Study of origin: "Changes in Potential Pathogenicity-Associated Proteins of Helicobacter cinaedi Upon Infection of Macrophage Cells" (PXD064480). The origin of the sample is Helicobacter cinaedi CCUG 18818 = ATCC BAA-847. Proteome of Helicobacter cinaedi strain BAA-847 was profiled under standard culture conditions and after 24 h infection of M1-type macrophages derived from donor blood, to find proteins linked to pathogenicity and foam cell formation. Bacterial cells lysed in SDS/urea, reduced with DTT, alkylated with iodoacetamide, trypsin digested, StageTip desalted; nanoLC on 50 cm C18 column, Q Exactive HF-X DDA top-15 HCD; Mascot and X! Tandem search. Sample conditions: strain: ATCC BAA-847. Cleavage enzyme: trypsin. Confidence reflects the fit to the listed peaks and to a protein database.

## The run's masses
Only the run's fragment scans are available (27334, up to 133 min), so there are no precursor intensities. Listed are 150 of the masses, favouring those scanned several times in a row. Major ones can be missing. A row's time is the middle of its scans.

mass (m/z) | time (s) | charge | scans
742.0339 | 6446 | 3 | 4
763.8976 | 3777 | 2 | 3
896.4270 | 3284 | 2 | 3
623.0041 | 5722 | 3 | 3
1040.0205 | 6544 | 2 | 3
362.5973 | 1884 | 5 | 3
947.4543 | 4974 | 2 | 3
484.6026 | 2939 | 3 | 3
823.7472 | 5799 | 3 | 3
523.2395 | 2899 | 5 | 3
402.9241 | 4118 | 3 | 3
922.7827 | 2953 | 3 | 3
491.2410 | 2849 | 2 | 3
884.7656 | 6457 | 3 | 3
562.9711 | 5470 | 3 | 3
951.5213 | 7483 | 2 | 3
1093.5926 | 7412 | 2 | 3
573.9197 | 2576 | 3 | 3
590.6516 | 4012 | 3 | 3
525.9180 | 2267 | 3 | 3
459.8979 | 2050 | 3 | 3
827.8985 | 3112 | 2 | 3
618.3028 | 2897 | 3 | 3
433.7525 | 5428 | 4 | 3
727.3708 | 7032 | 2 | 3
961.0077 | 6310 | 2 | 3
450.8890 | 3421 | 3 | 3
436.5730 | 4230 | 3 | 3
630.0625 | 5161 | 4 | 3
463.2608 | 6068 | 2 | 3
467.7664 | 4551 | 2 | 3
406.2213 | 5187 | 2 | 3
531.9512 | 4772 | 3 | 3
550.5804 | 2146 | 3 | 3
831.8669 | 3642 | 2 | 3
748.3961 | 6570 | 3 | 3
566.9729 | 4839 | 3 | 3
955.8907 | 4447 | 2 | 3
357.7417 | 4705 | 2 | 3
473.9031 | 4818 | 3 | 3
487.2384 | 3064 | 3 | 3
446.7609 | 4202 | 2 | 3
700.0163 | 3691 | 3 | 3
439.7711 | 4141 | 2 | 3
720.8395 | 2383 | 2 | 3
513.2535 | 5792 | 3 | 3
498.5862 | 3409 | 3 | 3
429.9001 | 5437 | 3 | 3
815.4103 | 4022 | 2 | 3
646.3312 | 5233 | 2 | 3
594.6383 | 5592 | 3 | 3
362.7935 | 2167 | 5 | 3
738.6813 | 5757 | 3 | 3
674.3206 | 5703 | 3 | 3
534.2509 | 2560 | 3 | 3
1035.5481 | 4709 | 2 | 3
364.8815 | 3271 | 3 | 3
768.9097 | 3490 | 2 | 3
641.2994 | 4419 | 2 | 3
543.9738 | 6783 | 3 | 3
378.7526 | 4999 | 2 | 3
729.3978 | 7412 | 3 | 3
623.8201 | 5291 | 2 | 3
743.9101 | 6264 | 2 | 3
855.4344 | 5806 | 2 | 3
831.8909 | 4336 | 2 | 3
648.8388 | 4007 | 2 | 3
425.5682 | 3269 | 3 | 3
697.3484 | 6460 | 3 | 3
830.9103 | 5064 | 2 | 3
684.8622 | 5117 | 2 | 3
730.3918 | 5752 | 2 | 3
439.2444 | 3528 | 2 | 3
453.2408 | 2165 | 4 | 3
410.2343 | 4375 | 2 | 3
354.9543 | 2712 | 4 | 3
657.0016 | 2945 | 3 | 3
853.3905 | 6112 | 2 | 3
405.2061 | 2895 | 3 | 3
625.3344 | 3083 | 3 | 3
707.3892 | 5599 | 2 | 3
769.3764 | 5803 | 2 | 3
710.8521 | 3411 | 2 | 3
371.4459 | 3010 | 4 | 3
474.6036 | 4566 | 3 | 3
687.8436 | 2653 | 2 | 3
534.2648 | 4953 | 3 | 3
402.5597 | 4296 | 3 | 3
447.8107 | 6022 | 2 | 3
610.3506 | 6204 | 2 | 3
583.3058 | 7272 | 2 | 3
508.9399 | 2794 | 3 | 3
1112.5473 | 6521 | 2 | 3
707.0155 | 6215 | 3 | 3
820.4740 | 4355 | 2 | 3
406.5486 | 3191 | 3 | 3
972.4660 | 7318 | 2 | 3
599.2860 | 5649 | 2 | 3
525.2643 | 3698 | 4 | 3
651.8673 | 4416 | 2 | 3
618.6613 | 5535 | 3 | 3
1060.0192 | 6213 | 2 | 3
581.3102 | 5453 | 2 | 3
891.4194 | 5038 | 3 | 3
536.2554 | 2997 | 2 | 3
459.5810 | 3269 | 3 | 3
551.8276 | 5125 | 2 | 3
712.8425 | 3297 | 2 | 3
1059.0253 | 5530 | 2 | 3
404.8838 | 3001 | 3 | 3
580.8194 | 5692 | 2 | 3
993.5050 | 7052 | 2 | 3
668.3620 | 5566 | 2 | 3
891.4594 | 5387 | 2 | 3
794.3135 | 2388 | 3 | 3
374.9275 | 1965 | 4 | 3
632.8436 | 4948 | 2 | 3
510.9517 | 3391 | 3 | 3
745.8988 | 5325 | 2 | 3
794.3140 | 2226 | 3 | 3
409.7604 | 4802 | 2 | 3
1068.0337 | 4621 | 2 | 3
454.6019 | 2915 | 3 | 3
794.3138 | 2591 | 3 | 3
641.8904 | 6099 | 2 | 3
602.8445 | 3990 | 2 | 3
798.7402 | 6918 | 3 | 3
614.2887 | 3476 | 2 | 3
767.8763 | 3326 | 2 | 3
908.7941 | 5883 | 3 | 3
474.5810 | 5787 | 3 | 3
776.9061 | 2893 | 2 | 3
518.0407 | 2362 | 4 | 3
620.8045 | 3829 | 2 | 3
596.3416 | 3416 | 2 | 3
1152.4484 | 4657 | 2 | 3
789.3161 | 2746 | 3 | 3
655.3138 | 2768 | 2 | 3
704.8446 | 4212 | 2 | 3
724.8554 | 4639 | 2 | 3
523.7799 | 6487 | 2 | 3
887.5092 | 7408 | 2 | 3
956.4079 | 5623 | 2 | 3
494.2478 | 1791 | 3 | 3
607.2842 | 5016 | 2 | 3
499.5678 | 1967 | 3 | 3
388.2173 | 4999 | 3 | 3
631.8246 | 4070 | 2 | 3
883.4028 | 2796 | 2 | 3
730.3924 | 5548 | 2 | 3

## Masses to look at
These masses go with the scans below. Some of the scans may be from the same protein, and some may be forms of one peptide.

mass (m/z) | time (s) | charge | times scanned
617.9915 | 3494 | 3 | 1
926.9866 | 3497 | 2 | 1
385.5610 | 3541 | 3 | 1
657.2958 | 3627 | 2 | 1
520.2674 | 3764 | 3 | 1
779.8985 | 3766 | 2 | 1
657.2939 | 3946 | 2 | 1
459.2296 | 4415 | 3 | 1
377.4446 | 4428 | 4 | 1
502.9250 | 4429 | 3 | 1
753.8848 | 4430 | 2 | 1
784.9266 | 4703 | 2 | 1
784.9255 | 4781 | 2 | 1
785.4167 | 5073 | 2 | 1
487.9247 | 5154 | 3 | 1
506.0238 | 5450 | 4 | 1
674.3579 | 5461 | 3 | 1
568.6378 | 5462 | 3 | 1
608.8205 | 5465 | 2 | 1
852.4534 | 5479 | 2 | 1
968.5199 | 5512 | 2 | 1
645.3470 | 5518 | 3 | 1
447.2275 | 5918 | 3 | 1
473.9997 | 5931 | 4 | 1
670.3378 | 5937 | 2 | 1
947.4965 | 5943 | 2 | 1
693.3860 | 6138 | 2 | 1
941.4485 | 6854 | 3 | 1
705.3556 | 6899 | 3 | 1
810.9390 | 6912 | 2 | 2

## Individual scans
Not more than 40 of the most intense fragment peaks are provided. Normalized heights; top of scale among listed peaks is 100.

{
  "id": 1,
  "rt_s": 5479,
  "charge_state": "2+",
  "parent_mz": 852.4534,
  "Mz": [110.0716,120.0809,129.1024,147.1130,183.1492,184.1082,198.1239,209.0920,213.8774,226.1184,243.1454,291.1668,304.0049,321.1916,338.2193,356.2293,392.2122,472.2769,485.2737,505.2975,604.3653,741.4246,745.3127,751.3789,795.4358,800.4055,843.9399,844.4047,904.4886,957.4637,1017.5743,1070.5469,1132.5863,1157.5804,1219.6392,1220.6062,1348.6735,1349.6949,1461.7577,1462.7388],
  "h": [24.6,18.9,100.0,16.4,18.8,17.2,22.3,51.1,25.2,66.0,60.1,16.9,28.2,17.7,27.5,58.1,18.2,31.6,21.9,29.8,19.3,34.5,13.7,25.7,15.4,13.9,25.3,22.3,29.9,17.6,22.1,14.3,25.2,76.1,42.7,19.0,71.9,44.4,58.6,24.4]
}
Peptide call: NKIESDIYHVLTGSK
Confidence: high, 99%
Source protein: Chromosome partitioning ATPase (parA, A0AAI8MMP7)
Peak annotations: 129.1024 y1-18 | 1348.6735 y12 | 226.1184 b2-17 | 243.1454 b2 | 1461.7577 y13 | 356.2293 b3 | 1219.6392 y11 | 741.4246 y7 | 904.4886 y8 | 505.2975 y5 | 338.2193 b3-18 | 843.9399 precursor-17^2+ | 110.0716 imm H | 1017.5743 y9 | 485.2737 b4 | 604.3653 y6 | 392.2122 y4 | 291.1668 y3 | 147.1130 y1 | 795.4358 y14^2+

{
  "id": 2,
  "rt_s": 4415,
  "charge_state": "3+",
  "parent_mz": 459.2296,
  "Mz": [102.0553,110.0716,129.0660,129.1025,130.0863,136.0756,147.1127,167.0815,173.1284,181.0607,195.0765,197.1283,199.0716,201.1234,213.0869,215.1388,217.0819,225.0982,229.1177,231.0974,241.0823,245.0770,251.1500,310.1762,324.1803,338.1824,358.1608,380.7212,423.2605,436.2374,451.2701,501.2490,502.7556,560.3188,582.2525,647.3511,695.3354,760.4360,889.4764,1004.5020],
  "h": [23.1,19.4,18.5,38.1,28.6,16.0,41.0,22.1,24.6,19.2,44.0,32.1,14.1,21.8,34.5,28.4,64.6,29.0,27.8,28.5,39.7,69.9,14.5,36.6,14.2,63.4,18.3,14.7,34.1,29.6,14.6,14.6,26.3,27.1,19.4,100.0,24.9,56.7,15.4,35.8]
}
Peptide call: EEIDEISHLYK
Confidence: high, 99%
Source protein: Acyl-[acyl-carrier-protein]--UDP-N-acetylglucosamine O-acyltransferase (lpxA, A0AAI8MPU1)
Peak annotations: 647.3511 y5 | 245.0770 internal DE | 217.0819 internal DE-28 | 338.1824 internal ISH | 760.4360 y6 | 147.1127 y1 | 241.0823 b2-18 | 129.1025 y1-18 | 310.1762 y2 | 1004.5020 y8 | 423.2605 y3 | 436.2374 y7-18^2+ | 225.0982 internal SH | 130.0863 y1-17 | 231.0974 a2 | 229.1177 internal ID | 560.3188 y4 | 502.7556 y8^2+ | 173.1284 internal IS-28 | 102.0553 a1 | 201.1234 internal IS | 110.0716 imm H | 358.1608 internal EID | 136.0756 imm Y | 889.4764 y7 | 380.7212 y6^2+ | 501.2490 internal SHLY | 251.1500 internal HL | 324.1803 y5^2+

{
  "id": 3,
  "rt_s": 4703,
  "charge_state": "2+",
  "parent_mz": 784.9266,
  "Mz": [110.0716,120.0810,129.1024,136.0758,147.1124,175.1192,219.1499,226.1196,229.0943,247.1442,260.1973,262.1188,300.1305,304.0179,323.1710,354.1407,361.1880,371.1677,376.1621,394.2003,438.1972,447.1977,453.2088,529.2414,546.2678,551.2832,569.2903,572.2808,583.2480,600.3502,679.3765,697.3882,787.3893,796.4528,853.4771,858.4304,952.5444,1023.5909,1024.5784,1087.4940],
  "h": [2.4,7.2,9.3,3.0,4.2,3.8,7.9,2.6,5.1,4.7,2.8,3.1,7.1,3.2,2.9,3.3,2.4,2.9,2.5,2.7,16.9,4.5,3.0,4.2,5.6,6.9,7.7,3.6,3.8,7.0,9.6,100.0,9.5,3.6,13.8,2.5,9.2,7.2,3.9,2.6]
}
Peptide call: VFNNAAVGVPPQDLK
Confidence: high, 99%
Source protein: Acyl-[acyl-carrier-protein]--UDP-N-acetylglucosamine O-acyltransferase (lpxA, A0AAI8MPU1)
Peak annotations: 697.3882 y6 | 438.1972 internal PPQD | 853.4771 y8 | 679.3765 y6-18 | 129.1024 y1-18 | 952.5444 y9 | 219.1499 a2 | 1023.5909 y10 | 120.0810 imm F | 300.1305 internal NNA | 551.2832 internal PPQDL | 546.2678 b5 | 229.0943 internal NN | 247.1442 b2 | 447.1977 internal FNNA | 529.2414 b5-17 | 147.1124 y1 | 796.4528 y7 | 262.1188 internal FN | 323.1710 internal PPQ | 371.1677 internal NNAA | 260.1973 y2 | 226.1196 internal PQ | 376.1621 internal FNN | 361.1880 b3

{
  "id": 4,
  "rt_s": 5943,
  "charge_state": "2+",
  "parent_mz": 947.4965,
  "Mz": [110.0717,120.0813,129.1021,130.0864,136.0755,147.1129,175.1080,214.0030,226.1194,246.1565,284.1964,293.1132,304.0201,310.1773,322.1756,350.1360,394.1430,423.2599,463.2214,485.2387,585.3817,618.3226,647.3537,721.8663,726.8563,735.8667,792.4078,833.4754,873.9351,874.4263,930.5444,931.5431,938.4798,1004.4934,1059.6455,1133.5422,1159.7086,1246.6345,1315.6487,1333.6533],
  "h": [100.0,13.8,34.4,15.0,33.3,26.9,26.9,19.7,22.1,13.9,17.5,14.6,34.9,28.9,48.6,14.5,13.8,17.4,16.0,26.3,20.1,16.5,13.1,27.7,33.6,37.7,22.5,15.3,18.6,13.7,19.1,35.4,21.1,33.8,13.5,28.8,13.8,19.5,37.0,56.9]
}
Peptide call: LFTREEIDEISHLYK via the M+1 peak
Confidence: high, 99%
Source protein: Acyl-[acyl-carrier-protein]--UDP-N-acetylglucosamine O-acyltransferase (lpxA, A0AAI8MPU1)
Peak annotations: 110.0717 imm H | 1333.6533 b11 | 735.8667 b12^2+ | 1315.6487 b11-18 | 129.1021 y1-18 | 1004.4934 b8 | 726.8563 b12-18^2+ | 136.0755 imm Y | 310.1773 y2 | 1133.5422 b9 | 147.1129 y1 | 792.4078 b13^2+ | 938.4798 precursor-17^2+ | 1246.6345 b10 | 873.9351 b14^2+ | 423.2599 y3 | 130.0864 y1-17 | 120.0813 imm F | 647.3537 b5

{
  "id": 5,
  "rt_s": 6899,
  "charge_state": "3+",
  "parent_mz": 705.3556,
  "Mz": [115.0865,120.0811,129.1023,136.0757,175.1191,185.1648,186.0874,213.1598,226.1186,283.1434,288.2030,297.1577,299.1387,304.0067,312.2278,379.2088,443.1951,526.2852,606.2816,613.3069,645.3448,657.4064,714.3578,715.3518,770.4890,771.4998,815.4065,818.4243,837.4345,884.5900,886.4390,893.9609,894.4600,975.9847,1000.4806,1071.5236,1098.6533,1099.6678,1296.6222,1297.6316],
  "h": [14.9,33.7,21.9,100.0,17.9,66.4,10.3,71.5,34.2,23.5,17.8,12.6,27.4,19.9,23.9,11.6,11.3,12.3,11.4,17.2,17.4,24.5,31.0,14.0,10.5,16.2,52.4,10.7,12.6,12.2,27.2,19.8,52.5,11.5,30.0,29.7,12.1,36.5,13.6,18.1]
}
Peptide call: VLVIDYDPQANATTSFGFR
Confidence: high, 99%
Source protein: Chromosome partitioning ATPase (parA, A0AAI8MMP7)
Peak annotations: 136.0757 imm Y | 213.1598 b2 | 185.1648 a2 | 815.4065 y7 | 226.1186 internal PQ | 120.0811 imm F | 714.3578 y6 | 1000.4806 y9 | 1071.5236 y10 | 886.4390 y8 | 312.2278 b3 | 1297.6316 y12 isotope | 175.1191 y1 | 613.3069 y5 | 1296.6222 y12 | 297.1577 internal PQA | 526.2852 y4 | 379.2088 y3 | 818.4243 b7 | 186.0874 internal AN

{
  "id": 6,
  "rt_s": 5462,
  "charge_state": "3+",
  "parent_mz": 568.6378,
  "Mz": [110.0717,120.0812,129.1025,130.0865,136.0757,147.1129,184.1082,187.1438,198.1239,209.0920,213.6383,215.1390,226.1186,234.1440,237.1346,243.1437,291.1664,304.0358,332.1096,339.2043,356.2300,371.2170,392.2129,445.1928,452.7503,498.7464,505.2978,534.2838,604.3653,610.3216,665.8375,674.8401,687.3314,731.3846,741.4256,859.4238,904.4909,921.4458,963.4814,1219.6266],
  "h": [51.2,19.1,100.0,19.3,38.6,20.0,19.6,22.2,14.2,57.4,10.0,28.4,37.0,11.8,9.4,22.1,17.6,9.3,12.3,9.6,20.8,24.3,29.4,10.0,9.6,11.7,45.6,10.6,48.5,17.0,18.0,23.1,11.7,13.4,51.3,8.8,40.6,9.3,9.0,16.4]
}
Same neutral mass as scan 1, at another charge and at about the same time. Shared peaks include scan 1's y1, y3, y4, y5, y6, y7, y8 and y11.
Peptide call: NKIESDIYHVLTGSK
Confidence: high, 99%
Source protein: Chromosome partitioning ATPase (parA, A0AAI8MMP7)
Peak annotations: 129.1025 y1-18 | 741.4256 y7 | 110.0717 imm H | 604.3653 y6 | 505.2978 y5 | 904.4909 y8 | 136.0757 imm Y | 226.1186 b2-17 | 392.2129 y4 | 215.1390 internal LT | 371.2170 y7^2+ | 674.8401 y12^2+ | 187.1438 internal LT-28 | 243.1437 b2 | 356.2300 b3 | 147.1129 y1 | 130.0865 y1-17 | 665.8375 y12-18^2+ | 291.1664 y3 | 610.3216 y11^2+ | 1219.6266 y11 | 731.3846 y13^2+ | 332.1096 internal ESD | 234.1440 y2 | 687.3314 b6 | 445.1928 internal IESD | 339.2043 b3-17 | 452.7503 y8^2+ | 237.1346 internal HV | 963.4814 b8

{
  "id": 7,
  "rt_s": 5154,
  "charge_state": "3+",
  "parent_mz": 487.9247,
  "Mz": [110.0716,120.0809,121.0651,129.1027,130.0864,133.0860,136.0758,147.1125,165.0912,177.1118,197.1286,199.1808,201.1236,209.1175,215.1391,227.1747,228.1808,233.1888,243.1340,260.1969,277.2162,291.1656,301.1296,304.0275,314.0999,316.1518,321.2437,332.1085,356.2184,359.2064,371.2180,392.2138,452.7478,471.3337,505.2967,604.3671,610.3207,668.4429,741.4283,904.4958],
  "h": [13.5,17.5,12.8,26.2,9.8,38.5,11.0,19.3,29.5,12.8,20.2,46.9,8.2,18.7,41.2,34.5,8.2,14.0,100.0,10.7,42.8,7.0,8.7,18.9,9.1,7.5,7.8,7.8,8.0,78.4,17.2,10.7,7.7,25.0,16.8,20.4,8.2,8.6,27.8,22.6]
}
Compared with scan 6, the neutral mass is about 242.14 Da lighter. Recurring here: scan 6's y4, y5, y6, y7, y7^2+, y8, y8^2+ and y11^2+.
Peptide call: IESDIYHVLTGSK
Confidence: high, 99%
Source protein: Chromosome partitioning ATPase (parA, A0AAI8MMP7)
Peak annotations: 243.1340 b2 | 215.1391 a2 | 741.4283 y7 | 129.1027 y1-18 | 904.4958 y8 | 604.3671 y6 | 147.1125 y1 | 371.2180 y7^2+ | 505.2967 y5 | 110.0716 imm H | 136.0758 imm Y | 392.2138 y4 | 130.0864 y1-17 | 314.0999 internal ESD-18 | 610.3207 y11^2+ | 332.1085 internal ESD | 452.7478 y8^2+ | 316.1518 internal SDI | 291.1656 y3

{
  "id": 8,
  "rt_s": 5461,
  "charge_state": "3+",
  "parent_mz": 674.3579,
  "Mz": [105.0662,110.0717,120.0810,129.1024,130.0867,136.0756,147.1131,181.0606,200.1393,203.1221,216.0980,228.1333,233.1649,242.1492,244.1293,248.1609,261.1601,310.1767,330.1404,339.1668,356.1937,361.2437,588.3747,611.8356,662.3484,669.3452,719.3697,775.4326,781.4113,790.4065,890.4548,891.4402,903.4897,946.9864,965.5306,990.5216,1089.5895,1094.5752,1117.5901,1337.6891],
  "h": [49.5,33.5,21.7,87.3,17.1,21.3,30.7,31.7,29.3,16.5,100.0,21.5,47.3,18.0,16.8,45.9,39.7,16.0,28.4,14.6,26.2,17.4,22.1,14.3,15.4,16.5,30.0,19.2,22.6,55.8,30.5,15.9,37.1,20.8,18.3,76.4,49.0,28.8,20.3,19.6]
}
Peptide call: KLFTREEIDEISHLYK
Confidence: fairly high, 90%
Source protein: Acyl-[acyl-carrier-protein]--UDP-N-acetylglucosamine O-acyltransferase (lpxA, A0AAI8MPU1)
Peak annotations: 129.1024 y1-18 | 110.0717 imm H | 147.1131 y1 | 890.4548 y14^2+ | 120.0810 imm F | 136.0756 imm Y | 946.9864 y15^2+ | 1117.5901 y9 | 130.0867 y1-17 | 310.1767 y2
Looks chimeric with: SQNLQLNKEDYVNIITK (3+, m/z 674.03): 216.0980 b2 | 248.1609 y2 | 330.1404 b3 | 361.2437 y3 | 588.3747 y5 | 965.5306 y8 | 1094.5752 y9

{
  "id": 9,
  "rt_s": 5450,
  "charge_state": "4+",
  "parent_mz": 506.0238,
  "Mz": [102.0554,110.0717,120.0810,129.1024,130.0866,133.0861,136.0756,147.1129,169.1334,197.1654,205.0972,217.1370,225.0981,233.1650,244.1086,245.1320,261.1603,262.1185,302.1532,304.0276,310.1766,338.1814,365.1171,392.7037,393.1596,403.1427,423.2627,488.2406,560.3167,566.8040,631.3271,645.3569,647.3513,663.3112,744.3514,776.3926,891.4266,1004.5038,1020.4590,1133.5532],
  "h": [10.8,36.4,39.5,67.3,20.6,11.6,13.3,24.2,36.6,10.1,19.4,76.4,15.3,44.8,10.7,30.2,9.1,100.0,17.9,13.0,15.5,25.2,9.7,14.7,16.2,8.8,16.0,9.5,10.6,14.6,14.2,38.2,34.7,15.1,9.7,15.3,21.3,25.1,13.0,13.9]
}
Compared with scan 2, the neutral mass is about 645.40 Da heavier. Shared peaks include scan 2's y1, y2, y3, y4, y5 and y8.
Peptide call: KLFTREEIDEISHLYK
Confidence: high, 99%
Source protein: Acyl-[acyl-carrier-protein]--UDP-N-acetylglucosamine O-acyltransferase (lpxA, A0AAI8MPU1)
Peak annotations: 129.1024 y1-18 | 120.0810 imm F | 110.0717 imm H | 647.3513 y5 | 338.1814 internal ISH | 1004.5038 y8 | 147.1129 y1 | 130.0866 y1-17 | 423.2627 y3 | 310.1766 y2 | 566.8040 b9^2+ | 631.3271 b10^2+ | 136.0756 imm Y | 102.0554 imm E | 560.3167 y4

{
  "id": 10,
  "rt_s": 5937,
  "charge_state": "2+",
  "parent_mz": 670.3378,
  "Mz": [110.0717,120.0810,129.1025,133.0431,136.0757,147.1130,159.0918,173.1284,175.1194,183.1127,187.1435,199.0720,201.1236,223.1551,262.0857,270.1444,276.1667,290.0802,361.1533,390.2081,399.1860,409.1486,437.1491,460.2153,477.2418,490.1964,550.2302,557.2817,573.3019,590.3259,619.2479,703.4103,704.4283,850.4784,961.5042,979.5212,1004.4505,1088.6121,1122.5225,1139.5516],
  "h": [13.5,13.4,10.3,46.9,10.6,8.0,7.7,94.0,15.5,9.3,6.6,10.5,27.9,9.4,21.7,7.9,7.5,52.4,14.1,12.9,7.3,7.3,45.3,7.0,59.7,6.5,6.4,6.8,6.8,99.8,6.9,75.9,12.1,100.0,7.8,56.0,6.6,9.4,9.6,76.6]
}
Peptide call: SIC(cam)EFILSNTR
Confidence: high, 99%
Source protein: Acyl-[acyl-carrier-protein]--UDP-N-acetylglucosamine O-acyltransferase (lpxA, A0AAI8MPU1)
Peak annotations: 850.4784 y7 | 590.3259 y5 | 173.1284 a2 | 1139.5516 y9 | 703.4103 y6 | 477.2418 y4 | 979.5212 y8 | 290.0802 internal C(cam)E | 133.0431 imm C(cam) | 437.1491 internal C(cam)EF | 201.1236 b2 | 262.0857 internal C(cam)E-28 | 175.1194 y1 | 361.1533 b3 | 120.0810 imm F | 390.2081 y3 | 1122.5225 y9-17 | 183.1127 b2-18 | 961.5042 y8-18 | 276.1667 y2 | 460.2153 y4-17 | 573.3019 y5-17 | 490.1964 b4 | 550.2302 internal IC(cam)EF

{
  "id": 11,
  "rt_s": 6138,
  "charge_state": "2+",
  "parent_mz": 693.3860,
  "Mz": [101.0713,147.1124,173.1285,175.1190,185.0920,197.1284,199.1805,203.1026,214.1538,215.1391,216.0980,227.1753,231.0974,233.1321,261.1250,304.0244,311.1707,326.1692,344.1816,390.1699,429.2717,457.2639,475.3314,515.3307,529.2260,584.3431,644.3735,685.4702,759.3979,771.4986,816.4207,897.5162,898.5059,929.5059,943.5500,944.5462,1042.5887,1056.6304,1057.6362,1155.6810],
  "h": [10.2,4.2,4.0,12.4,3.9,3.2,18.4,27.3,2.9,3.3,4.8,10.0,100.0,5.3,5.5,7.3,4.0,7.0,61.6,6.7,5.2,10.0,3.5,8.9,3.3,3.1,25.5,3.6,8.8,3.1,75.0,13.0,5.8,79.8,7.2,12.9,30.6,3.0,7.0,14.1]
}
Peptide call: TELIIGDENLIR
Confidence: high, 99%
Source protein: Acyl-[acyl-carrier-protein]--UDP-N-acetylglucosamine O-acyltransferase (lpxA, A0AAI8MPU1)
Peak annotations: 231.0974 b2 | 929.5059 y8 | 816.4207 y7 | 344.1816 b3 | 1042.5887 y9 | 203.1026 a2 | 644.3735 y5 | 199.1805 internal LI-28 | 1155.6810 y10 | 175.1190 y1 | 227.1753 internal LI | 457.2639 b4 | 515.3307 y4 | 759.3979 y6 | 326.1692 b3-18 | 429.2717 a4

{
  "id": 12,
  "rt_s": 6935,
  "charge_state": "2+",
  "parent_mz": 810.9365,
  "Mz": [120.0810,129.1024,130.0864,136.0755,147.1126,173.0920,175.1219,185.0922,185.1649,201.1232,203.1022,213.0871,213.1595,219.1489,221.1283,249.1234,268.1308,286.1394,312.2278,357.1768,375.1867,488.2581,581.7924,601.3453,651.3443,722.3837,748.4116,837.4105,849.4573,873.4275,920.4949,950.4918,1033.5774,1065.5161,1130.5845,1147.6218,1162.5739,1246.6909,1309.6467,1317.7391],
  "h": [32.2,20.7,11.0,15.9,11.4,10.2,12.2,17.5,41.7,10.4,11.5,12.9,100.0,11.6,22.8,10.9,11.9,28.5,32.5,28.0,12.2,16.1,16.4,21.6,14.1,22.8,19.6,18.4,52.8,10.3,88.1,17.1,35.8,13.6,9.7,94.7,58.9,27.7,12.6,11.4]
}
Peptide call: TTTAVNLATFLANAGR
Confidence: high, 99%
Source protein: Chromosome partitioning ATPase (parA, A0AAI8MMP7)
Peak annotations: 1147.6218 y11 | 920.4949 y9 | 849.4573 y8 | 1033.5774 y10 | 120.0810 imm F | 286.1394 b3-18 | 357.1768 b4-18 | 1246.6909 y12 | 221.1283 internal TF-28 | 601.3453 y6 | 748.4116 y7 | 185.0922 b2-18 | 488.2581 y5 | 175.1219 y1 | 375.1867 b4 | 203.1022 b2 | 1317.7391 y13 | 249.1234 internal TF | 173.0920 internal TA | 1130.5845 y11-17

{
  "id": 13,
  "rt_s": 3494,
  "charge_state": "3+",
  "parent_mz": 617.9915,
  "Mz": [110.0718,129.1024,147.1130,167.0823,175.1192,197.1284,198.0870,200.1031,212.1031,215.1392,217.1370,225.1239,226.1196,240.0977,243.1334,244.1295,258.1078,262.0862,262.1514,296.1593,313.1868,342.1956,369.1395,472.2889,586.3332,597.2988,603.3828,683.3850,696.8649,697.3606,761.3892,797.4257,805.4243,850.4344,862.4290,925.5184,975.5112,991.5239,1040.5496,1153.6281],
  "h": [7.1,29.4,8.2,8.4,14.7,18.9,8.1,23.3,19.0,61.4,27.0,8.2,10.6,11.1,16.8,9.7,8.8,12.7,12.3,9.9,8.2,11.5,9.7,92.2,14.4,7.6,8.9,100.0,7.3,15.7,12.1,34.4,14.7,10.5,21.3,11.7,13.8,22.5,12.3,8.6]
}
Peptide call: ELAQQELDKNPNPISR
Confidence: high, 99%
Source protein: Acyl-[acyl-carrier-protein]--UDP-N-acetylglucosamine O-acyltransferase (lpxA, A0AAI8MPU1)
Peak annotations: 683.3850 y6 | 472.2889 y4 | 215.1392 a2 | 797.4257 y7 | 200.1031 internal AQ | 212.1031 internal NP | 243.1334 b2 | 697.3606 y12-17^2+ | 175.1192 y1 | 805.4243 y14^2+ | 586.3332 y5 | 262.1514 y2 | 1040.5496 y9 | 761.3892 y13-17^2+ | 925.5184 y8 | 342.1956 y6^2+ | 240.0977 internal QE-18 | 296.1593 b3-18 | 244.1295 internal DK | 258.1078 internal QE | 1153.6281 y10 | 313.1868 internal LAQ | 225.1239 b2-18 | 696.8649 y12-18^2+

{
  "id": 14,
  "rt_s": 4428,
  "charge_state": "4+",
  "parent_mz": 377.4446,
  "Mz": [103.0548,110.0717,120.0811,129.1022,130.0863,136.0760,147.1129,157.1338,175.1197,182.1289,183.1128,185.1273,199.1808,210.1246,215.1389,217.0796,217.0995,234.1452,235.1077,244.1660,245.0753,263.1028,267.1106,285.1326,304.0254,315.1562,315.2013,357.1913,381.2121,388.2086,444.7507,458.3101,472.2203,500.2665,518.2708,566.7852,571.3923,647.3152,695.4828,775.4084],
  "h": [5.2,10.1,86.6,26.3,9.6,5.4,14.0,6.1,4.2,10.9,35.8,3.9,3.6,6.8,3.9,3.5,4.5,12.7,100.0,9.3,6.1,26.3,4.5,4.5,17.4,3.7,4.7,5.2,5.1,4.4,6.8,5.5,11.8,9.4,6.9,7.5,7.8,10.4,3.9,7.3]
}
Peptide call: QVFDELKEHFSK
Confidence: high, 99%
Source protein: Chromosome partitioning ATPase (parA, A0AAI8MMP7)
Peak annotations: 235.1077 internal FS | 120.0811 imm F | 129.1022 y1-18 | 263.1028 internal FD | 147.1129 y1 | 234.1452 y2 | 472.2203 b4-18 | 647.3152 y5 | 110.0717 imm H | 130.0863 y1-17 | 500.2665 y4-18 | 566.7852 y9^2+ | 775.4084 y6 | 518.2708 y4 | 444.7507 y7^2+ | 210.1246 b2-18 | 245.0753 internal DE | 357.1913 b3-18 | 381.2121 y3 | 217.0995 internal FS-18 | 267.1106 internal EH | 285.1326 internal HF | 388.2086 y6^2+ | 315.1562 y5-18^2+

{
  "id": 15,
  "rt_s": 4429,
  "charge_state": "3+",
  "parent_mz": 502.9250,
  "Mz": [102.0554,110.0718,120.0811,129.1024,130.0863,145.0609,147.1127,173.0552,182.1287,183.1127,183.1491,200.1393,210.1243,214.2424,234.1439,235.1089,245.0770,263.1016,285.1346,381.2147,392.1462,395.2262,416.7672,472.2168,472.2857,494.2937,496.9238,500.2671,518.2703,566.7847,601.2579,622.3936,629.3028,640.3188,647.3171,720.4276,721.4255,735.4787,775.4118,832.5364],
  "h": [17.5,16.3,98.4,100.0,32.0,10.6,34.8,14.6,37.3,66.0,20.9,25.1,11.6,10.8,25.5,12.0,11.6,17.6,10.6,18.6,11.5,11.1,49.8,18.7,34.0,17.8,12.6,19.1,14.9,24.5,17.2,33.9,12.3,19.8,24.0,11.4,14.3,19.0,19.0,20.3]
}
Same neutral mass as scan 14, in a different charge state and at about the same time. Recurring here: that scan's y1, y2, y3, y4, y5, y6 and y9^2+.
Peptide call: QVFDELKEHFSK
Confidence: high, 99%
Source protein: Chromosome partitioning ATPase (parA, A0AAI8MMP7)
Peak annotations: 129.1024 y1-18 | 120.0811 imm F | 147.1127 y1 | 130.0863 y1-17 | 234.1439 y2 | 200.1393 a2 | 566.7847 y9^2+ | 647.3171 y5 | 640.3188 y10^2+ | 500.2671 y4-18 | 775.4118 y6 | 472.2168 b4-18 | 381.2147 y3 | 263.1016 internal FD | 102.0554 imm E | 601.2579 b5-18 | 110.0718 imm H | 518.2703 y4 | 496.9238 precursor-18^3+ | 629.3028 y5-18 | 235.1089 internal FS | 210.1243 b2-18 | 245.0770 internal DE | 392.1462 internal FDE | 285.1346 internal HF

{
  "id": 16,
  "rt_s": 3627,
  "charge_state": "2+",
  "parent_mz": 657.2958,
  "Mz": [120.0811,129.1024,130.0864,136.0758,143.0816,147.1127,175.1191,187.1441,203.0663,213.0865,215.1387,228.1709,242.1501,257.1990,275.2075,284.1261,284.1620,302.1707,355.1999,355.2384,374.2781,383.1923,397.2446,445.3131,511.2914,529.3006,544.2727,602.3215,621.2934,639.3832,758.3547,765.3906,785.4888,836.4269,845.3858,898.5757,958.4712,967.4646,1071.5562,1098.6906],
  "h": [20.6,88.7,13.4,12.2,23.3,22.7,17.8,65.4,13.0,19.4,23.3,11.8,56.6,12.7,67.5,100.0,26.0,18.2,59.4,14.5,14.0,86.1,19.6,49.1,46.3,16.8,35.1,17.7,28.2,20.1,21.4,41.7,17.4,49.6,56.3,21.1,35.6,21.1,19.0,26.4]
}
Peptide call: SN(deam)GSMAYENLAR
Confidence: high, 98%
Source protein: Chromosome partitioning ATPase (parA, A0AAI8MMP7)
Peak annotations: 836.4269 y7 | 765.3906 y6 | 967.4646 y8 | 175.1191 y1 | 602.3215 y5 | 203.0663 b2 | 136.0758 imm Y

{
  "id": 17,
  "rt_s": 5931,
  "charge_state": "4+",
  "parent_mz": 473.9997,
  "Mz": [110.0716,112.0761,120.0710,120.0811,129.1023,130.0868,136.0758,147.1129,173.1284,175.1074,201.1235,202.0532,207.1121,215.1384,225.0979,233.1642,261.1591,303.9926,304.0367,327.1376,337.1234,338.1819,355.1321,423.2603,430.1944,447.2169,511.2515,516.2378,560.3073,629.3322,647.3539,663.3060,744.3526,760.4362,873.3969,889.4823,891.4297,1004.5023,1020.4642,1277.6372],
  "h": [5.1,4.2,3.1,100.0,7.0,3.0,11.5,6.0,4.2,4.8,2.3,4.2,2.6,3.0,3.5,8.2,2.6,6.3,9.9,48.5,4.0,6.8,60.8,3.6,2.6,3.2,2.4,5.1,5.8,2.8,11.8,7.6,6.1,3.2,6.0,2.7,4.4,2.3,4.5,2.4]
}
Against scan 2, the neutral mass is about 517.30 Da heavier. The peaks in common include scan 2's y1, y3 and y6.
Peptide call: LFTREEIDEISHLYK
Confidence: high, 99%
Source protein: Acyl-[acyl-carrier-protein]--UDP-N-acetylglucosamine O-acyltransferase (lpxA, A0AAI8MPU1)
Peak annotations: 120.0811 imm F | 647.3539 b5 | 136.0758 imm Y | 233.1642 a2 | 129.1023 y1-18 | 338.1819 internal ISH | 147.1129 y1 | 516.2378 internal TREE | 110.0716 imm H | 173.1284 internal IS-28 | 423.2603 y3 | 225.0979 internal SH | 760.4362 y6 | 130.0868 y1-17 | 629.3322 b5-18 | 889.4823 b7 | 261.1591 b2 | 1004.5023 b8 | 201.1235 internal IS

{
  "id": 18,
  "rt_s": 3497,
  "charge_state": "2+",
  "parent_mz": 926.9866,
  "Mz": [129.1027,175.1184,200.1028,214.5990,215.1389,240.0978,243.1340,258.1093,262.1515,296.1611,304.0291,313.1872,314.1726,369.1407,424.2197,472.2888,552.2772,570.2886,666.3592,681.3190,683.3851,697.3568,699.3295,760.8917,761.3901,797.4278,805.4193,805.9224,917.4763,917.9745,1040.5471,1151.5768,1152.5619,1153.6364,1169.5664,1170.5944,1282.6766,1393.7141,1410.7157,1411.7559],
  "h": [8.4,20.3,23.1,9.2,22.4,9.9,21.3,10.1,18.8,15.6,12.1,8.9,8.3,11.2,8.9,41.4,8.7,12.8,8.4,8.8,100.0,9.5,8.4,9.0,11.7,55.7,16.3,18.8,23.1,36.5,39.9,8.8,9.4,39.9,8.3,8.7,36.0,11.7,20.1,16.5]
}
Peptide call: ELAQQELDKNPNPISR via the M+1 peak
Confidence: high, 99%
Source protein: Acyl-[acyl-carrier-protein]--UDP-N-acetylglucosamine O-acyltransferase (lpxA, A0AAI8MPU1)
Peak annotations: 683.3851 y6 | 797.4278 y7 | 472.2888 y4 | 1040.5471 y9 | 1153.6364 y10 | 917.9745 precursor-17^2+ | 1282.6766 y11 | 200.1028 internal AQ | 917.4763 precursor-18^2+ | 215.1389 a2 | 243.1340 b2 | 175.1184 y1 | 805.9224 y14^2+ isotope | 262.1515 y2 | 805.4193 y14^2+ | 296.1611 b3-18 | 570.2886 b5 | 761.3901 y13-17^2+ | 1393.7141 y12-17 | 258.1093 internal QE | 240.0978 internal QE-18 | 697.3568 y12-17^2+ | 1152.5619 b10-17 | 760.8917 y13-18^2+ | 424.2197 b4-18 | 313.1872 internal LAQ | 681.3190 b6-18 | 1151.5768 b10-18 | 552.2772 b5-18 | 666.3592 y6-17 | 699.3295 b6 | 314.1726 b3

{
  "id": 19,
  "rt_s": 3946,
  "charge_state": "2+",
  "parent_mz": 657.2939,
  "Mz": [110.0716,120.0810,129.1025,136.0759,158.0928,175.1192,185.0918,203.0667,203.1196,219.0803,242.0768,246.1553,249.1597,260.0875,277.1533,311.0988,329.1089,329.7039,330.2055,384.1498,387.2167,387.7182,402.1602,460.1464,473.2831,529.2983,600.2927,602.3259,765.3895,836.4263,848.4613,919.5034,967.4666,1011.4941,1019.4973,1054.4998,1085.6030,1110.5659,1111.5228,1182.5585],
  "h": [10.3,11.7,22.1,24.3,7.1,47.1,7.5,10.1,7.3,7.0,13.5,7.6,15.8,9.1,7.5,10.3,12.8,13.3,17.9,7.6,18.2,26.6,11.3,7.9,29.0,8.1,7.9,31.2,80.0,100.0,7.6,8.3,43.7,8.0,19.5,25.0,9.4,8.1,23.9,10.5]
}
The same precursor as scan 16, but 5 min later. Recurring here: scan 16's b2, y1, y5, y6, y7 and y8.
Peptide call: SN(deam)GSMAYENLAR
Confidence: high, 98%
Source protein: Chromosome partitioning ATPase (parA, A0AAI8MMP7)
Peak annotations: 836.4263 y7 | 765.3895 y6 | 175.1192 y1 | 967.4666 y8 | 602.3259 y5 | 473.2831 y4 | 1054.4998 y9 | 136.0759 imm Y | 1111.5228 y10 | 242.0768 b3-18 | 329.1089 b4-18 | 203.0667 b2 | 260.0875 b3 | 460.1464 b5-18 | 246.1553 y2 | 158.0928 y1-17 | 219.0803 internal SM

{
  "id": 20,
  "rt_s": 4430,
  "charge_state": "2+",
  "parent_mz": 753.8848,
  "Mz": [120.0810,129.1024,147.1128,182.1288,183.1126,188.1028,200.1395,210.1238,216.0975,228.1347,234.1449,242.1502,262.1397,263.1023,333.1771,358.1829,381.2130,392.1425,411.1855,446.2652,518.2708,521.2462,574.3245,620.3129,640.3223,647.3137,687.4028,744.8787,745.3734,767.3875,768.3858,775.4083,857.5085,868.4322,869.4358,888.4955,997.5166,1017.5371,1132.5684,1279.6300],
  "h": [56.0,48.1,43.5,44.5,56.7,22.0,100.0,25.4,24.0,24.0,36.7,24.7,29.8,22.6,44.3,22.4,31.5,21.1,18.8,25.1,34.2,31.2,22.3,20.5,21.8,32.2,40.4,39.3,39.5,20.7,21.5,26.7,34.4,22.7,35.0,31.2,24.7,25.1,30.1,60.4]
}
The same neutral mass as scan 15, in a different charge state and at about the same time. Recurring here: that scan's y1, y2, y3, y4, y5, y6 and y10^2+.
Peptide call: QVFDELKEHFSK
Confidence: high, 99%
Source protein: Chromosome partitioning ATPase (parA, A0AAI8MMP7)
Peak annotations: 200.1395 a2 | 1279.6300 y10 | 120.0810 imm F | 129.1024 y1-18 | 147.1128 y1 | 745.3734 precursor-17^2+ | 744.8787 precursor-18^2+ | 234.1449 y2 | 518.2708 y4 | 647.3137 y5 | 381.2130 y3 | 888.4955 y7 | 1132.5684 y9 | 775.4083 y6 | 210.1238 b2-18 | 1017.5371 y8 | 228.1347 b2 | 263.1023 internal FD | 640.3223 y10^2+ | 392.1425 internal FDE

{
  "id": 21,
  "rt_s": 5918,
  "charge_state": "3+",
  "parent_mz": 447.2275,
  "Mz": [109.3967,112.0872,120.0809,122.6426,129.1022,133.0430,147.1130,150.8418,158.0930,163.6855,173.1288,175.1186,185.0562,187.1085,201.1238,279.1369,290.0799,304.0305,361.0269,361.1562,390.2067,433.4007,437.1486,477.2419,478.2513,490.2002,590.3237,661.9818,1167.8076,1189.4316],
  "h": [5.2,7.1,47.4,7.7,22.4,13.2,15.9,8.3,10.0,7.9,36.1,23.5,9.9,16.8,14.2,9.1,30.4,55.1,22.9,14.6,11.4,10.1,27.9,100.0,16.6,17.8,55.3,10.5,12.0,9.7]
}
The same neutral mass as scan 10, at another charge and at about the same time. The peaks in common include scan 10's b2, b3, b4, y1, y3, y4 and y5.
Peptide call: SIC(cam)EFILSNTR
Confidence: high, 99%
Source protein: Acyl-[acyl-carrier-protein]--UDP-N-acetylglucosamine O-acyltransferase (lpxA, A0AAI8MPU1)
Peak annotations: 477.2419 y4 | 590.3237 y5 | 120.0809 imm F | 173.1288 a2 | 290.0799 internal C(cam)E | 437.1486 internal C(cam)EF | 175.1186 y1 | 490.2002 b4 | 361.1562 b3 | 201.1238 b2 | 133.0430 imm C(cam) | 390.2067 y3 | 158.0930 y1-17 | 112.0872 imm R-17

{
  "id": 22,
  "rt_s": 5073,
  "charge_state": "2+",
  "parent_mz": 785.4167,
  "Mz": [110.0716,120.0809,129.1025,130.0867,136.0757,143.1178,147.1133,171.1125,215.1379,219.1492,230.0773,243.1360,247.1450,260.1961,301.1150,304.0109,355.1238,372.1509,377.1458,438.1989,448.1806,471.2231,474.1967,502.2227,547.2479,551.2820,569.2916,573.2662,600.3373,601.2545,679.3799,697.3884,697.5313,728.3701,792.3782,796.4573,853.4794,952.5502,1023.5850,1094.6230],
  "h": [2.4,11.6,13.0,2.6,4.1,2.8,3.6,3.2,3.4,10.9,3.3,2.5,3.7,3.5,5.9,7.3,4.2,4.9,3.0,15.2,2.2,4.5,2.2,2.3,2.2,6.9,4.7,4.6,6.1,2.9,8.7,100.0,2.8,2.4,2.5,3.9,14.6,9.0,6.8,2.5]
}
Against scan 3, the neutral mass is about 0.98 Da heavier. Recurring here: scan 3's b2, y1, y2, y6, y7, y8, y9 and y10. Shifted by that mass: that scan's b5 to 547.2479.
Peptide call: VFN(deam)NAAVGVPPQDLK
Confidence: low, 55%
Competing matches: VFNN(deam)AAVGVPPQDLK, low, 40%
Localization is not certain.
Source protein: Acyl-[acyl-carrier-protein]--UDP-N-acetylglucosamine O-acyltransferase (lpxA, A0AAI8MPU1)
Peak annotations for the leading candidate: 697.3884 y6 | 438.1989 internal PPQD | 853.4794 y8 | 129.1025 y1-18 | 120.0809 imm F | 219.1492 a2 | 952.5502 y9 | 679.3799 y6-18 | 551.2820 internal PPQDL | 1023.5850 y10 | 600.3373 y5 | 301.1150 internal N(deam)NA | 372.1509 internal N(deam)NAA | 796.4573 y7 | 247.1450 b2 | 147.1133 y1 | 260.1961 y2 | 230.0773 internal N(deam)N | 171.1125 internal AV | 377.1458 internal FN(deam)N | 143.1178 internal AV-28 | 130.0867 y1-17 | 1094.6230 y11 | 448.1806 internal FN(deam)NA | 547.2479 b5

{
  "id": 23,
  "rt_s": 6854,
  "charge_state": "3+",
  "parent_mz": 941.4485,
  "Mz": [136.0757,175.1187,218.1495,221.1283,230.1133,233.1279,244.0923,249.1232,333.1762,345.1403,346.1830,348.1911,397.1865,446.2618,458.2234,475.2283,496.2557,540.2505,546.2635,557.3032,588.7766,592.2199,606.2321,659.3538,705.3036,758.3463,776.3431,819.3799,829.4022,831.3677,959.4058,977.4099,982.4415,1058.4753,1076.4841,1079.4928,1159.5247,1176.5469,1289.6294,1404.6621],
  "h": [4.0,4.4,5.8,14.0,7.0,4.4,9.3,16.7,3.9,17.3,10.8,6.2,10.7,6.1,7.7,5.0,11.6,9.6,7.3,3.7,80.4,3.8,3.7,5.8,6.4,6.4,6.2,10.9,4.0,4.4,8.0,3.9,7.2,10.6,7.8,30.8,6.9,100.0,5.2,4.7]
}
Peptide call: IGSGC(cam)MVAGGSVLTQDLPPYC(cam)LAEGNR
Confidence: high, 99%
Source protein: Acyl-[acyl-carrier-protein]--UDP-N-acetylglucosamine O-acyltransferase (lpxA, A0AAI8MPU1)
Peak annotations: 1176.5469 y10 | 588.7766 y10^2+ | 1079.4928 y9 | 345.1403 internal TQD | 819.3799 y7 | 346.1830 y3 | 1058.4753 b12-18 | 540.2505 y9^2+ | 244.0923 internal QD | 959.4058 b11-18 | 1076.4841 b12 | 458.2234 internal LTQD | 546.2635 y5 | 982.4415 y8 | 230.1133 internal TQ | 1159.5247 y10-17 | 705.3036 b7 | 776.3431 b8 | 1289.6294 y11 | 475.2283 y4 | 1404.6621 y12 | 175.1187 y1 | 136.0757 imm Y | 977.4099 b11 | 606.2321 b6

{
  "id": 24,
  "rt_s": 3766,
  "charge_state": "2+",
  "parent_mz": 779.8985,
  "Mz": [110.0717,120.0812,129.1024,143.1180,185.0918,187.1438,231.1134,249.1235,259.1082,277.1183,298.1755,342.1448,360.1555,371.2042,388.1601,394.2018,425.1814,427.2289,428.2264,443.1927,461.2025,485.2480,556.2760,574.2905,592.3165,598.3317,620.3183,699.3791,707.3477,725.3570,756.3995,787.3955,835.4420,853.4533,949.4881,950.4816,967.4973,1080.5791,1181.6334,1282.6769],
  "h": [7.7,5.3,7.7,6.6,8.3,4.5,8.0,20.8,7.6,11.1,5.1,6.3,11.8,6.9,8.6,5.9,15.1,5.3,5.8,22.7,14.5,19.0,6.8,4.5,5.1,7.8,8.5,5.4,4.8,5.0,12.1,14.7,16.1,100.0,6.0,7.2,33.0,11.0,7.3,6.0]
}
Peptide call: EFTTLNPGTIGGHSK
Confidence: high, 99%
Source protein: Acyl-[acyl-carrier-protein]--UDP-N-acetylglucosamine O-acyltransferase (lpxA, A0AAI8MPU1)
Peak annotations: 853.4533 y9 | 967.4973 y10 | 249.1235 a2 | 485.2480 y5 | 835.4420 y9-18 | 461.2025 b4-18 | 756.3995 y8 | 360.1555 b3-18 | 277.1183 b2 | 1080.5791 y11 | 598.3317 y6 | 129.1024 y1-18 | 110.0717 imm H | 259.1082 b2-18 | 1181.6334 y12 | 371.2042 y3 | 1282.6769 y13 | 949.4881 y10-18 | 428.2264 y4 | 699.3791 y7 | 120.0812 imm F | 427.2289 y9^2+ | 574.2905 b5-18

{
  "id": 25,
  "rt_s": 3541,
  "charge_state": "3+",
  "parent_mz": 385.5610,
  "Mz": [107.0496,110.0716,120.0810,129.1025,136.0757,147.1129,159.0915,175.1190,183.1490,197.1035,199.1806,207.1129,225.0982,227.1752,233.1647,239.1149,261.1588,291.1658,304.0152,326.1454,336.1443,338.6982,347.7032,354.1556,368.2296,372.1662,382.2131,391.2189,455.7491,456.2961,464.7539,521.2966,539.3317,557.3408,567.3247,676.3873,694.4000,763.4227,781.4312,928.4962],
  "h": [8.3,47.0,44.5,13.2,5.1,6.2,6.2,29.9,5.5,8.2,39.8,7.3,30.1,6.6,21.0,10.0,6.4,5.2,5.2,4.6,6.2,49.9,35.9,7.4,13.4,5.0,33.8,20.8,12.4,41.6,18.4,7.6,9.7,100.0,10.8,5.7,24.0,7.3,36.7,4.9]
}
Peptide call: ILFSHTAPIR
Confidence: high, 99%
Source protein: Acyl-[acyl-carrier-protein]--UDP-N-acetylglucosamine O-acyltransferase (lpxA, A0AAI8MPU1)
Peak annotations: 557.3408 y5 | 338.6982 y6-18^2+ | 110.0716 imm H | 120.0810 imm F | 456.2961 y4 | 199.1806 a2 | 781.4312 y7 | 347.7032 y6^2+ | 382.2131 y7-18^2+ | 225.0982 internal SH | 175.1190 y1 | 694.4000 y6 | 233.1647 internal LF-28 | 391.2189 y7^2+ | 464.7539 y8^2+ | 368.2296 y3-17 | 455.7491 y8-18^2+ | 239.1149 internal HT | 539.3317 y5-18 | 197.1035 internal SH-28 | 521.2966 y9^2+ | 354.1556 internal FSH-18 | 763.4227 y7-18 | 227.1752 b2 | 261.1588 internal LF | 676.3873 y6-18 | 372.1662 internal FSH | 928.4962 y8 | 326.1454 internal SHT

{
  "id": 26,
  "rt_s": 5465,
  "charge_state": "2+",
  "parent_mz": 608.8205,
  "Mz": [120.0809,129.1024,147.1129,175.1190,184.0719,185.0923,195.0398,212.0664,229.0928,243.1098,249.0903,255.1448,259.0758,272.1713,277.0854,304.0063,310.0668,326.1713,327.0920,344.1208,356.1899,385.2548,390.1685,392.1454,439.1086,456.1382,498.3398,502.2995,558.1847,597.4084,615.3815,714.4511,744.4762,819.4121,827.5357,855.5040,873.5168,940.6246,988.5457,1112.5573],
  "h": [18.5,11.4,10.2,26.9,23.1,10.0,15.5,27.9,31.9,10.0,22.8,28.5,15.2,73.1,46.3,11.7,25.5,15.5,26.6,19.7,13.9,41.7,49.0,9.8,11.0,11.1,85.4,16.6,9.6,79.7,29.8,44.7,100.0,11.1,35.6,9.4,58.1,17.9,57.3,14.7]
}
Peptide call: NNDEFVIIPR
Confidence: high, 99%
Source protein: Chromosome partitioning ATPase (parA, A0AAI8MMP7)
Peak annotations: 744.4762 y6 | 498.3398 y4 | 597.4084 y5 | 272.1713 y2 | 873.5168 y7 | 988.5457 y8 | 385.2548 y3 | 229.0928 b2 | 255.1448 y2-17 | 212.0664 b2-17 | 175.1190 y1 | 327.0920 b3-17 | 344.1208 b3 | 120.0809 imm F | 456.1382 b4-17 | 392.1454 internal DEF | 855.5040 y7-18

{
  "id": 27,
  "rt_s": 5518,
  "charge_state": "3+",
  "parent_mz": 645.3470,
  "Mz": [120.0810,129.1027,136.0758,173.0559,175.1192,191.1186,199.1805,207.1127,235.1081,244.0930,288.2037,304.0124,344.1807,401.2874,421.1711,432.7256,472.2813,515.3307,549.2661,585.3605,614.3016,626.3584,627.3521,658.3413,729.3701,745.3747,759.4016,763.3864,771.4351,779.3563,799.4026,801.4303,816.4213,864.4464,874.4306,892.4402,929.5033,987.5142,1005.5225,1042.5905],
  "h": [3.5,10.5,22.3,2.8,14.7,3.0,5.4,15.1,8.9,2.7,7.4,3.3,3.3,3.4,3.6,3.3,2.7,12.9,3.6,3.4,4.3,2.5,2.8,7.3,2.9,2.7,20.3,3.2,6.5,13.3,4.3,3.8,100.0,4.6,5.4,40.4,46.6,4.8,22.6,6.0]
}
Relative to scan 11, this peptide measures about 548.26 Da heavier. Recurring here: scan 11's y1, y4, y6, y7, y8 and y9. Shifted by that mass: that scan's b2 to 779.3563 (b7 here), b3 to 892.4402 (b8 here), b4 to 1005.5225 (b9 here).
Peptide call: YAGEKTELIIGDENLIR
Confidence: high, 99%
Source protein: Acyl-[acyl-carrier-protein]--UDP-N-acetylglucosamine O-acyltransferase (lpxA, A0AAI8MPU1)
Peak annotations: 816.4213 y7 | 929.5033 y8 | 892.4402 b8 | 1005.5225 b9 | 136.0758 imm Y | 759.4016 y6 | 207.1127 a2 | 175.1192 y1 | 779.3563 b7 | 515.3307 y4 | 235.1081 b2 | 288.2037 y2 | 1042.5905 y9 | 874.4306 b8-18 | 987.5142 b9-18 | 864.4464 a8 | 799.4026 y7-17 | 421.1711 b4 | 549.2661 b5 | 401.2874 y3 | 344.1807 internal TEL | 173.0559 internal GD | 627.3521 y5-17 | 244.0930 internal EN | 626.3584 y5-18

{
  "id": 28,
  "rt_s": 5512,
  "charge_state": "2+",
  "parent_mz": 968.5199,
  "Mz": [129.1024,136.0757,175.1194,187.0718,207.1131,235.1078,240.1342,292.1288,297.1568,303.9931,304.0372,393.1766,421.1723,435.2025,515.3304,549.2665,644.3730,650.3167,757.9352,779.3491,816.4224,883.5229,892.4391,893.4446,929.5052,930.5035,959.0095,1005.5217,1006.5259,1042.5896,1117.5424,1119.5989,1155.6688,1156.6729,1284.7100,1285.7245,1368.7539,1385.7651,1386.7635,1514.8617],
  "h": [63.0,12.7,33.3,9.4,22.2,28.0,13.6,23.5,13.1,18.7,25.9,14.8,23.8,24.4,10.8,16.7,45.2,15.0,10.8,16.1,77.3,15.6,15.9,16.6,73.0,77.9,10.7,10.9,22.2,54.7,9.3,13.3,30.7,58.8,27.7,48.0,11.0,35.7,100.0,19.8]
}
Peptide call: YAGEKTELIIGDENLIR via the M+2 peak
Confidence: high, 99%
Source protein: Acyl-[acyl-carrier-protein]--UDP-N-acetylglucosamine O-acyltransferase (lpxA, A0AAI8MPU1)
Peak annotations: 1386.7635 y12 isotope | 930.5035 y8 isotope | 816.4224 y7 | 929.5052 y8 | 1156.6729 y10 isotope | 1042.5896 y9 | 1285.7245 y11 isotope | 644.3730 y5 | 1385.7651 y12 | 175.1194 y1 | 1155.6688 y10 | 235.1078 b2 | 1284.7100 y11 | 421.1723 b4 | 292.1288 b3 | 207.1131 a2 | 1006.5259 b9 isotope | 549.2665 b5 | 893.4446 b8 isotope | 779.3491 b7 | 892.4391 b8 | 650.3167 b6 | 393.1766 a4 | 136.0757 imm Y | 1005.5217 b9 | 515.3304 y4 | 959.0095 precursor-17^2+ | 187.0718 internal GE

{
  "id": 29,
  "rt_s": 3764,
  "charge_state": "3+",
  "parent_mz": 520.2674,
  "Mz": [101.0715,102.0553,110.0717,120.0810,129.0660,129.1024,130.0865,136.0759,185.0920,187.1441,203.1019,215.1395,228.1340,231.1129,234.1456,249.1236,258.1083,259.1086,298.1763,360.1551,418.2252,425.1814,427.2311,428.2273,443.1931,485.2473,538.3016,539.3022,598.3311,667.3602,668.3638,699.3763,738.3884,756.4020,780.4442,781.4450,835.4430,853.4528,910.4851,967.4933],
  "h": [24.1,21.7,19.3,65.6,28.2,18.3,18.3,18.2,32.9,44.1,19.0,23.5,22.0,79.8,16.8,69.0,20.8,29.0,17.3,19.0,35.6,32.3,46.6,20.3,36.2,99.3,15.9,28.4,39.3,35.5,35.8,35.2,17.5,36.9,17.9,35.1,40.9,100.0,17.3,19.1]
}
Same neutral mass as scan 24, at another charge and at about the same time. Recurring here: scan 24's y4, y5, y6, y7, y8, y9, y9^2+ and y10.
Peptide call: EFTTLNPGTIGGHSK
Confidence: high, 99%
Source protein: Acyl-[acyl-carrier-protein]--UDP-N-acetylglucosamine O-acyltransferase (lpxA, A0AAI8MPU1)
Peak annotations: 853.4528 y9 | 485.2473 y5 | 249.1236 a2 | 120.0810 imm F | 427.2311 y9^2+ | 187.1441 internal TL-28 | 835.4430 y9-18 | 598.3311 y6 | 756.4020 y8 | 418.2252 y9-18^2+ | 699.3763 y7 | 185.0920 internal TT-18 | 259.1086 b2-18 | 215.1395 internal TL | 228.1340 internal LN | 102.0553 a1 | 428.2273 y4 | 110.0717 imm H | 967.4933 y10 | 203.1019 internal TT | 360.1551 b3-18 | 130.0865 y1-17 | 129.1024 y1-18 | 738.3884 y8-18 | 234.1456 y2

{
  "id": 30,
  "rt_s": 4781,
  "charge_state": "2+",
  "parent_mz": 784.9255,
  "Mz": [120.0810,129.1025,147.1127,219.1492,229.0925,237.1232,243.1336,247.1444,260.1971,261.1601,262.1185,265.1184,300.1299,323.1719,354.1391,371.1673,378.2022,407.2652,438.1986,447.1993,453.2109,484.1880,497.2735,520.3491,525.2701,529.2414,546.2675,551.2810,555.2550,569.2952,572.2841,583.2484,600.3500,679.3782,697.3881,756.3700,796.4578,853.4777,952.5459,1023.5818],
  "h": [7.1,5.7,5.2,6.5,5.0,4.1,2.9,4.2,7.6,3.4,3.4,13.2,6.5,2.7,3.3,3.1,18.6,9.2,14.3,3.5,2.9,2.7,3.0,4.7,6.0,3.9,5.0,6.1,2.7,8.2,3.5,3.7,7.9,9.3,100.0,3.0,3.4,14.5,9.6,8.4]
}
Same precursor as scan 3. Shared peaks include that scan's b5, y1, y2, y6, y7, y8, y9 and y10.
Peptide call: VFNNAAVGVPPQDLK
Confidence: high, 99%
Source protein: Acyl-[acyl-carrier-protein]--UDP-N-acetylglucosamine O-acyltransferase (lpxA, A0AAI8MPU1)
Peak annotations: 697.3881 y6 | 853.4777 y8 | 438.1986 internal PPQD | 952.5459 y9 | 679.3782 y6-18 | 1023.5818 y10 | 260.1971 y2 | 120.0810 imm F | 219.1492 a2 | 300.1299 internal NNA | 551.2810 internal PPQDL | 129.1025 y1-18 | 147.1127 y1 | 229.0925 internal NN | 546.2675 b5 | 247.1444 b2 | 529.2414 b5-17 | 447.1993 internal FNNA | 796.4578 y7 | 262.1185 internal FN | 371.1673 internal NNAA | 756.3700 b8-17 | 323.1719 internal PPQ

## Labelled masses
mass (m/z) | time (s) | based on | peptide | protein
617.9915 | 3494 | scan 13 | ELAQQELDKNPNPISR | lpxA
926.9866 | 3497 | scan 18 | ELAQQELDKNPNPISR via the M+1 peak | lpxA
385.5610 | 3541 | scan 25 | ILFSHTAPIR | lpxA
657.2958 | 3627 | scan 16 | SN(deam)GSMAYENLAR | parA
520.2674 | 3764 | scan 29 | EFTTLNPGTIGGHSK | lpxA
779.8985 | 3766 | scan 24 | EFTTLNPGTIGGHSK | lpxA
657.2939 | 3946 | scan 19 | SN(deam)GSMAYENLAR | parA
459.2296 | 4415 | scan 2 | EEIDEISHLYK | lpxA
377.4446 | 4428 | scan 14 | QVFDELKEHFSK | parA
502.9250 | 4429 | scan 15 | QVFDELKEHFSK | parA
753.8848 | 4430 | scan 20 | QVFDELKEHFSK | parA
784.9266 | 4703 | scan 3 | VFNNAAVGVPPQDLK | lpxA
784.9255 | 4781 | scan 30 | VFNNAAVGVPPQDLK | lpxA
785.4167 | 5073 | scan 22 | VFN(deam)NAAVGVPPQDLK (site uncertain) | lpxA
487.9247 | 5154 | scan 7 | IESDIYHVLTGSK | parA
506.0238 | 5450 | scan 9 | KLFTREEIDEISHLYK | lpxA
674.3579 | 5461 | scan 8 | KLFTREEIDEISHLYK | lpxA
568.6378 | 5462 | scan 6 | NKIESDIYHVLTGSK | parA
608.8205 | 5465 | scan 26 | NNDEFVIIPR | parA
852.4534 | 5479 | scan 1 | NKIESDIYHVLTGSK | parA
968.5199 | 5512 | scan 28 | YAGEKTELIIGDENLIR via the M+2 peak | lpxA
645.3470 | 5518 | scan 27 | YAGEKTELIIGDENLIR | lpxA
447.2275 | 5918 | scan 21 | SIC(cam)EFILSNTR | lpxA
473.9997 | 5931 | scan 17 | LFTREEIDEISHLYK | lpxA
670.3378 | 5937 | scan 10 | SIC(cam)EFILSNTR | lpxA
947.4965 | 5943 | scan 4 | LFTREEIDEISHLYK via the M+1 peak | lpxA
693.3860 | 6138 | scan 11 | TELIIGDENLIR | lpxA
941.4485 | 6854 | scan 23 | IGSGC(cam)MVAGGSVLTQDLPPYC(cam)LAEGNR | lpxA
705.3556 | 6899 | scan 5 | VLVIDYDPQANATTSFGFR | parA
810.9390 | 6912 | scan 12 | TTTAVNLATFLANAGR | parA

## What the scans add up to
- Scans 1, 5, 6, 7, 12, 14, 15, 16, 19, 20 and 26: 7 peptides of Chromosome partitioning ATPase (parA, A0AAI8MMP7). These scans cover residues 17-32, 34-52, 54-68, 198-209, 214-223 and 244-255 of its 261 residues.
- Scans 2, 3, 4, 8, 9, 10, 11, 13, 17, 18, 21, 22, 23, 24, 25, 27, 28, 29 and 30: 11 peptides of Acyl-[acyl-carrier-protein]--UDP-N-acetylglucosamine O-acyltransferase (lpxA, A0AAI8MPU1). These scans cover residues 58-104, 161-187 and 200-252 of its 263 residues.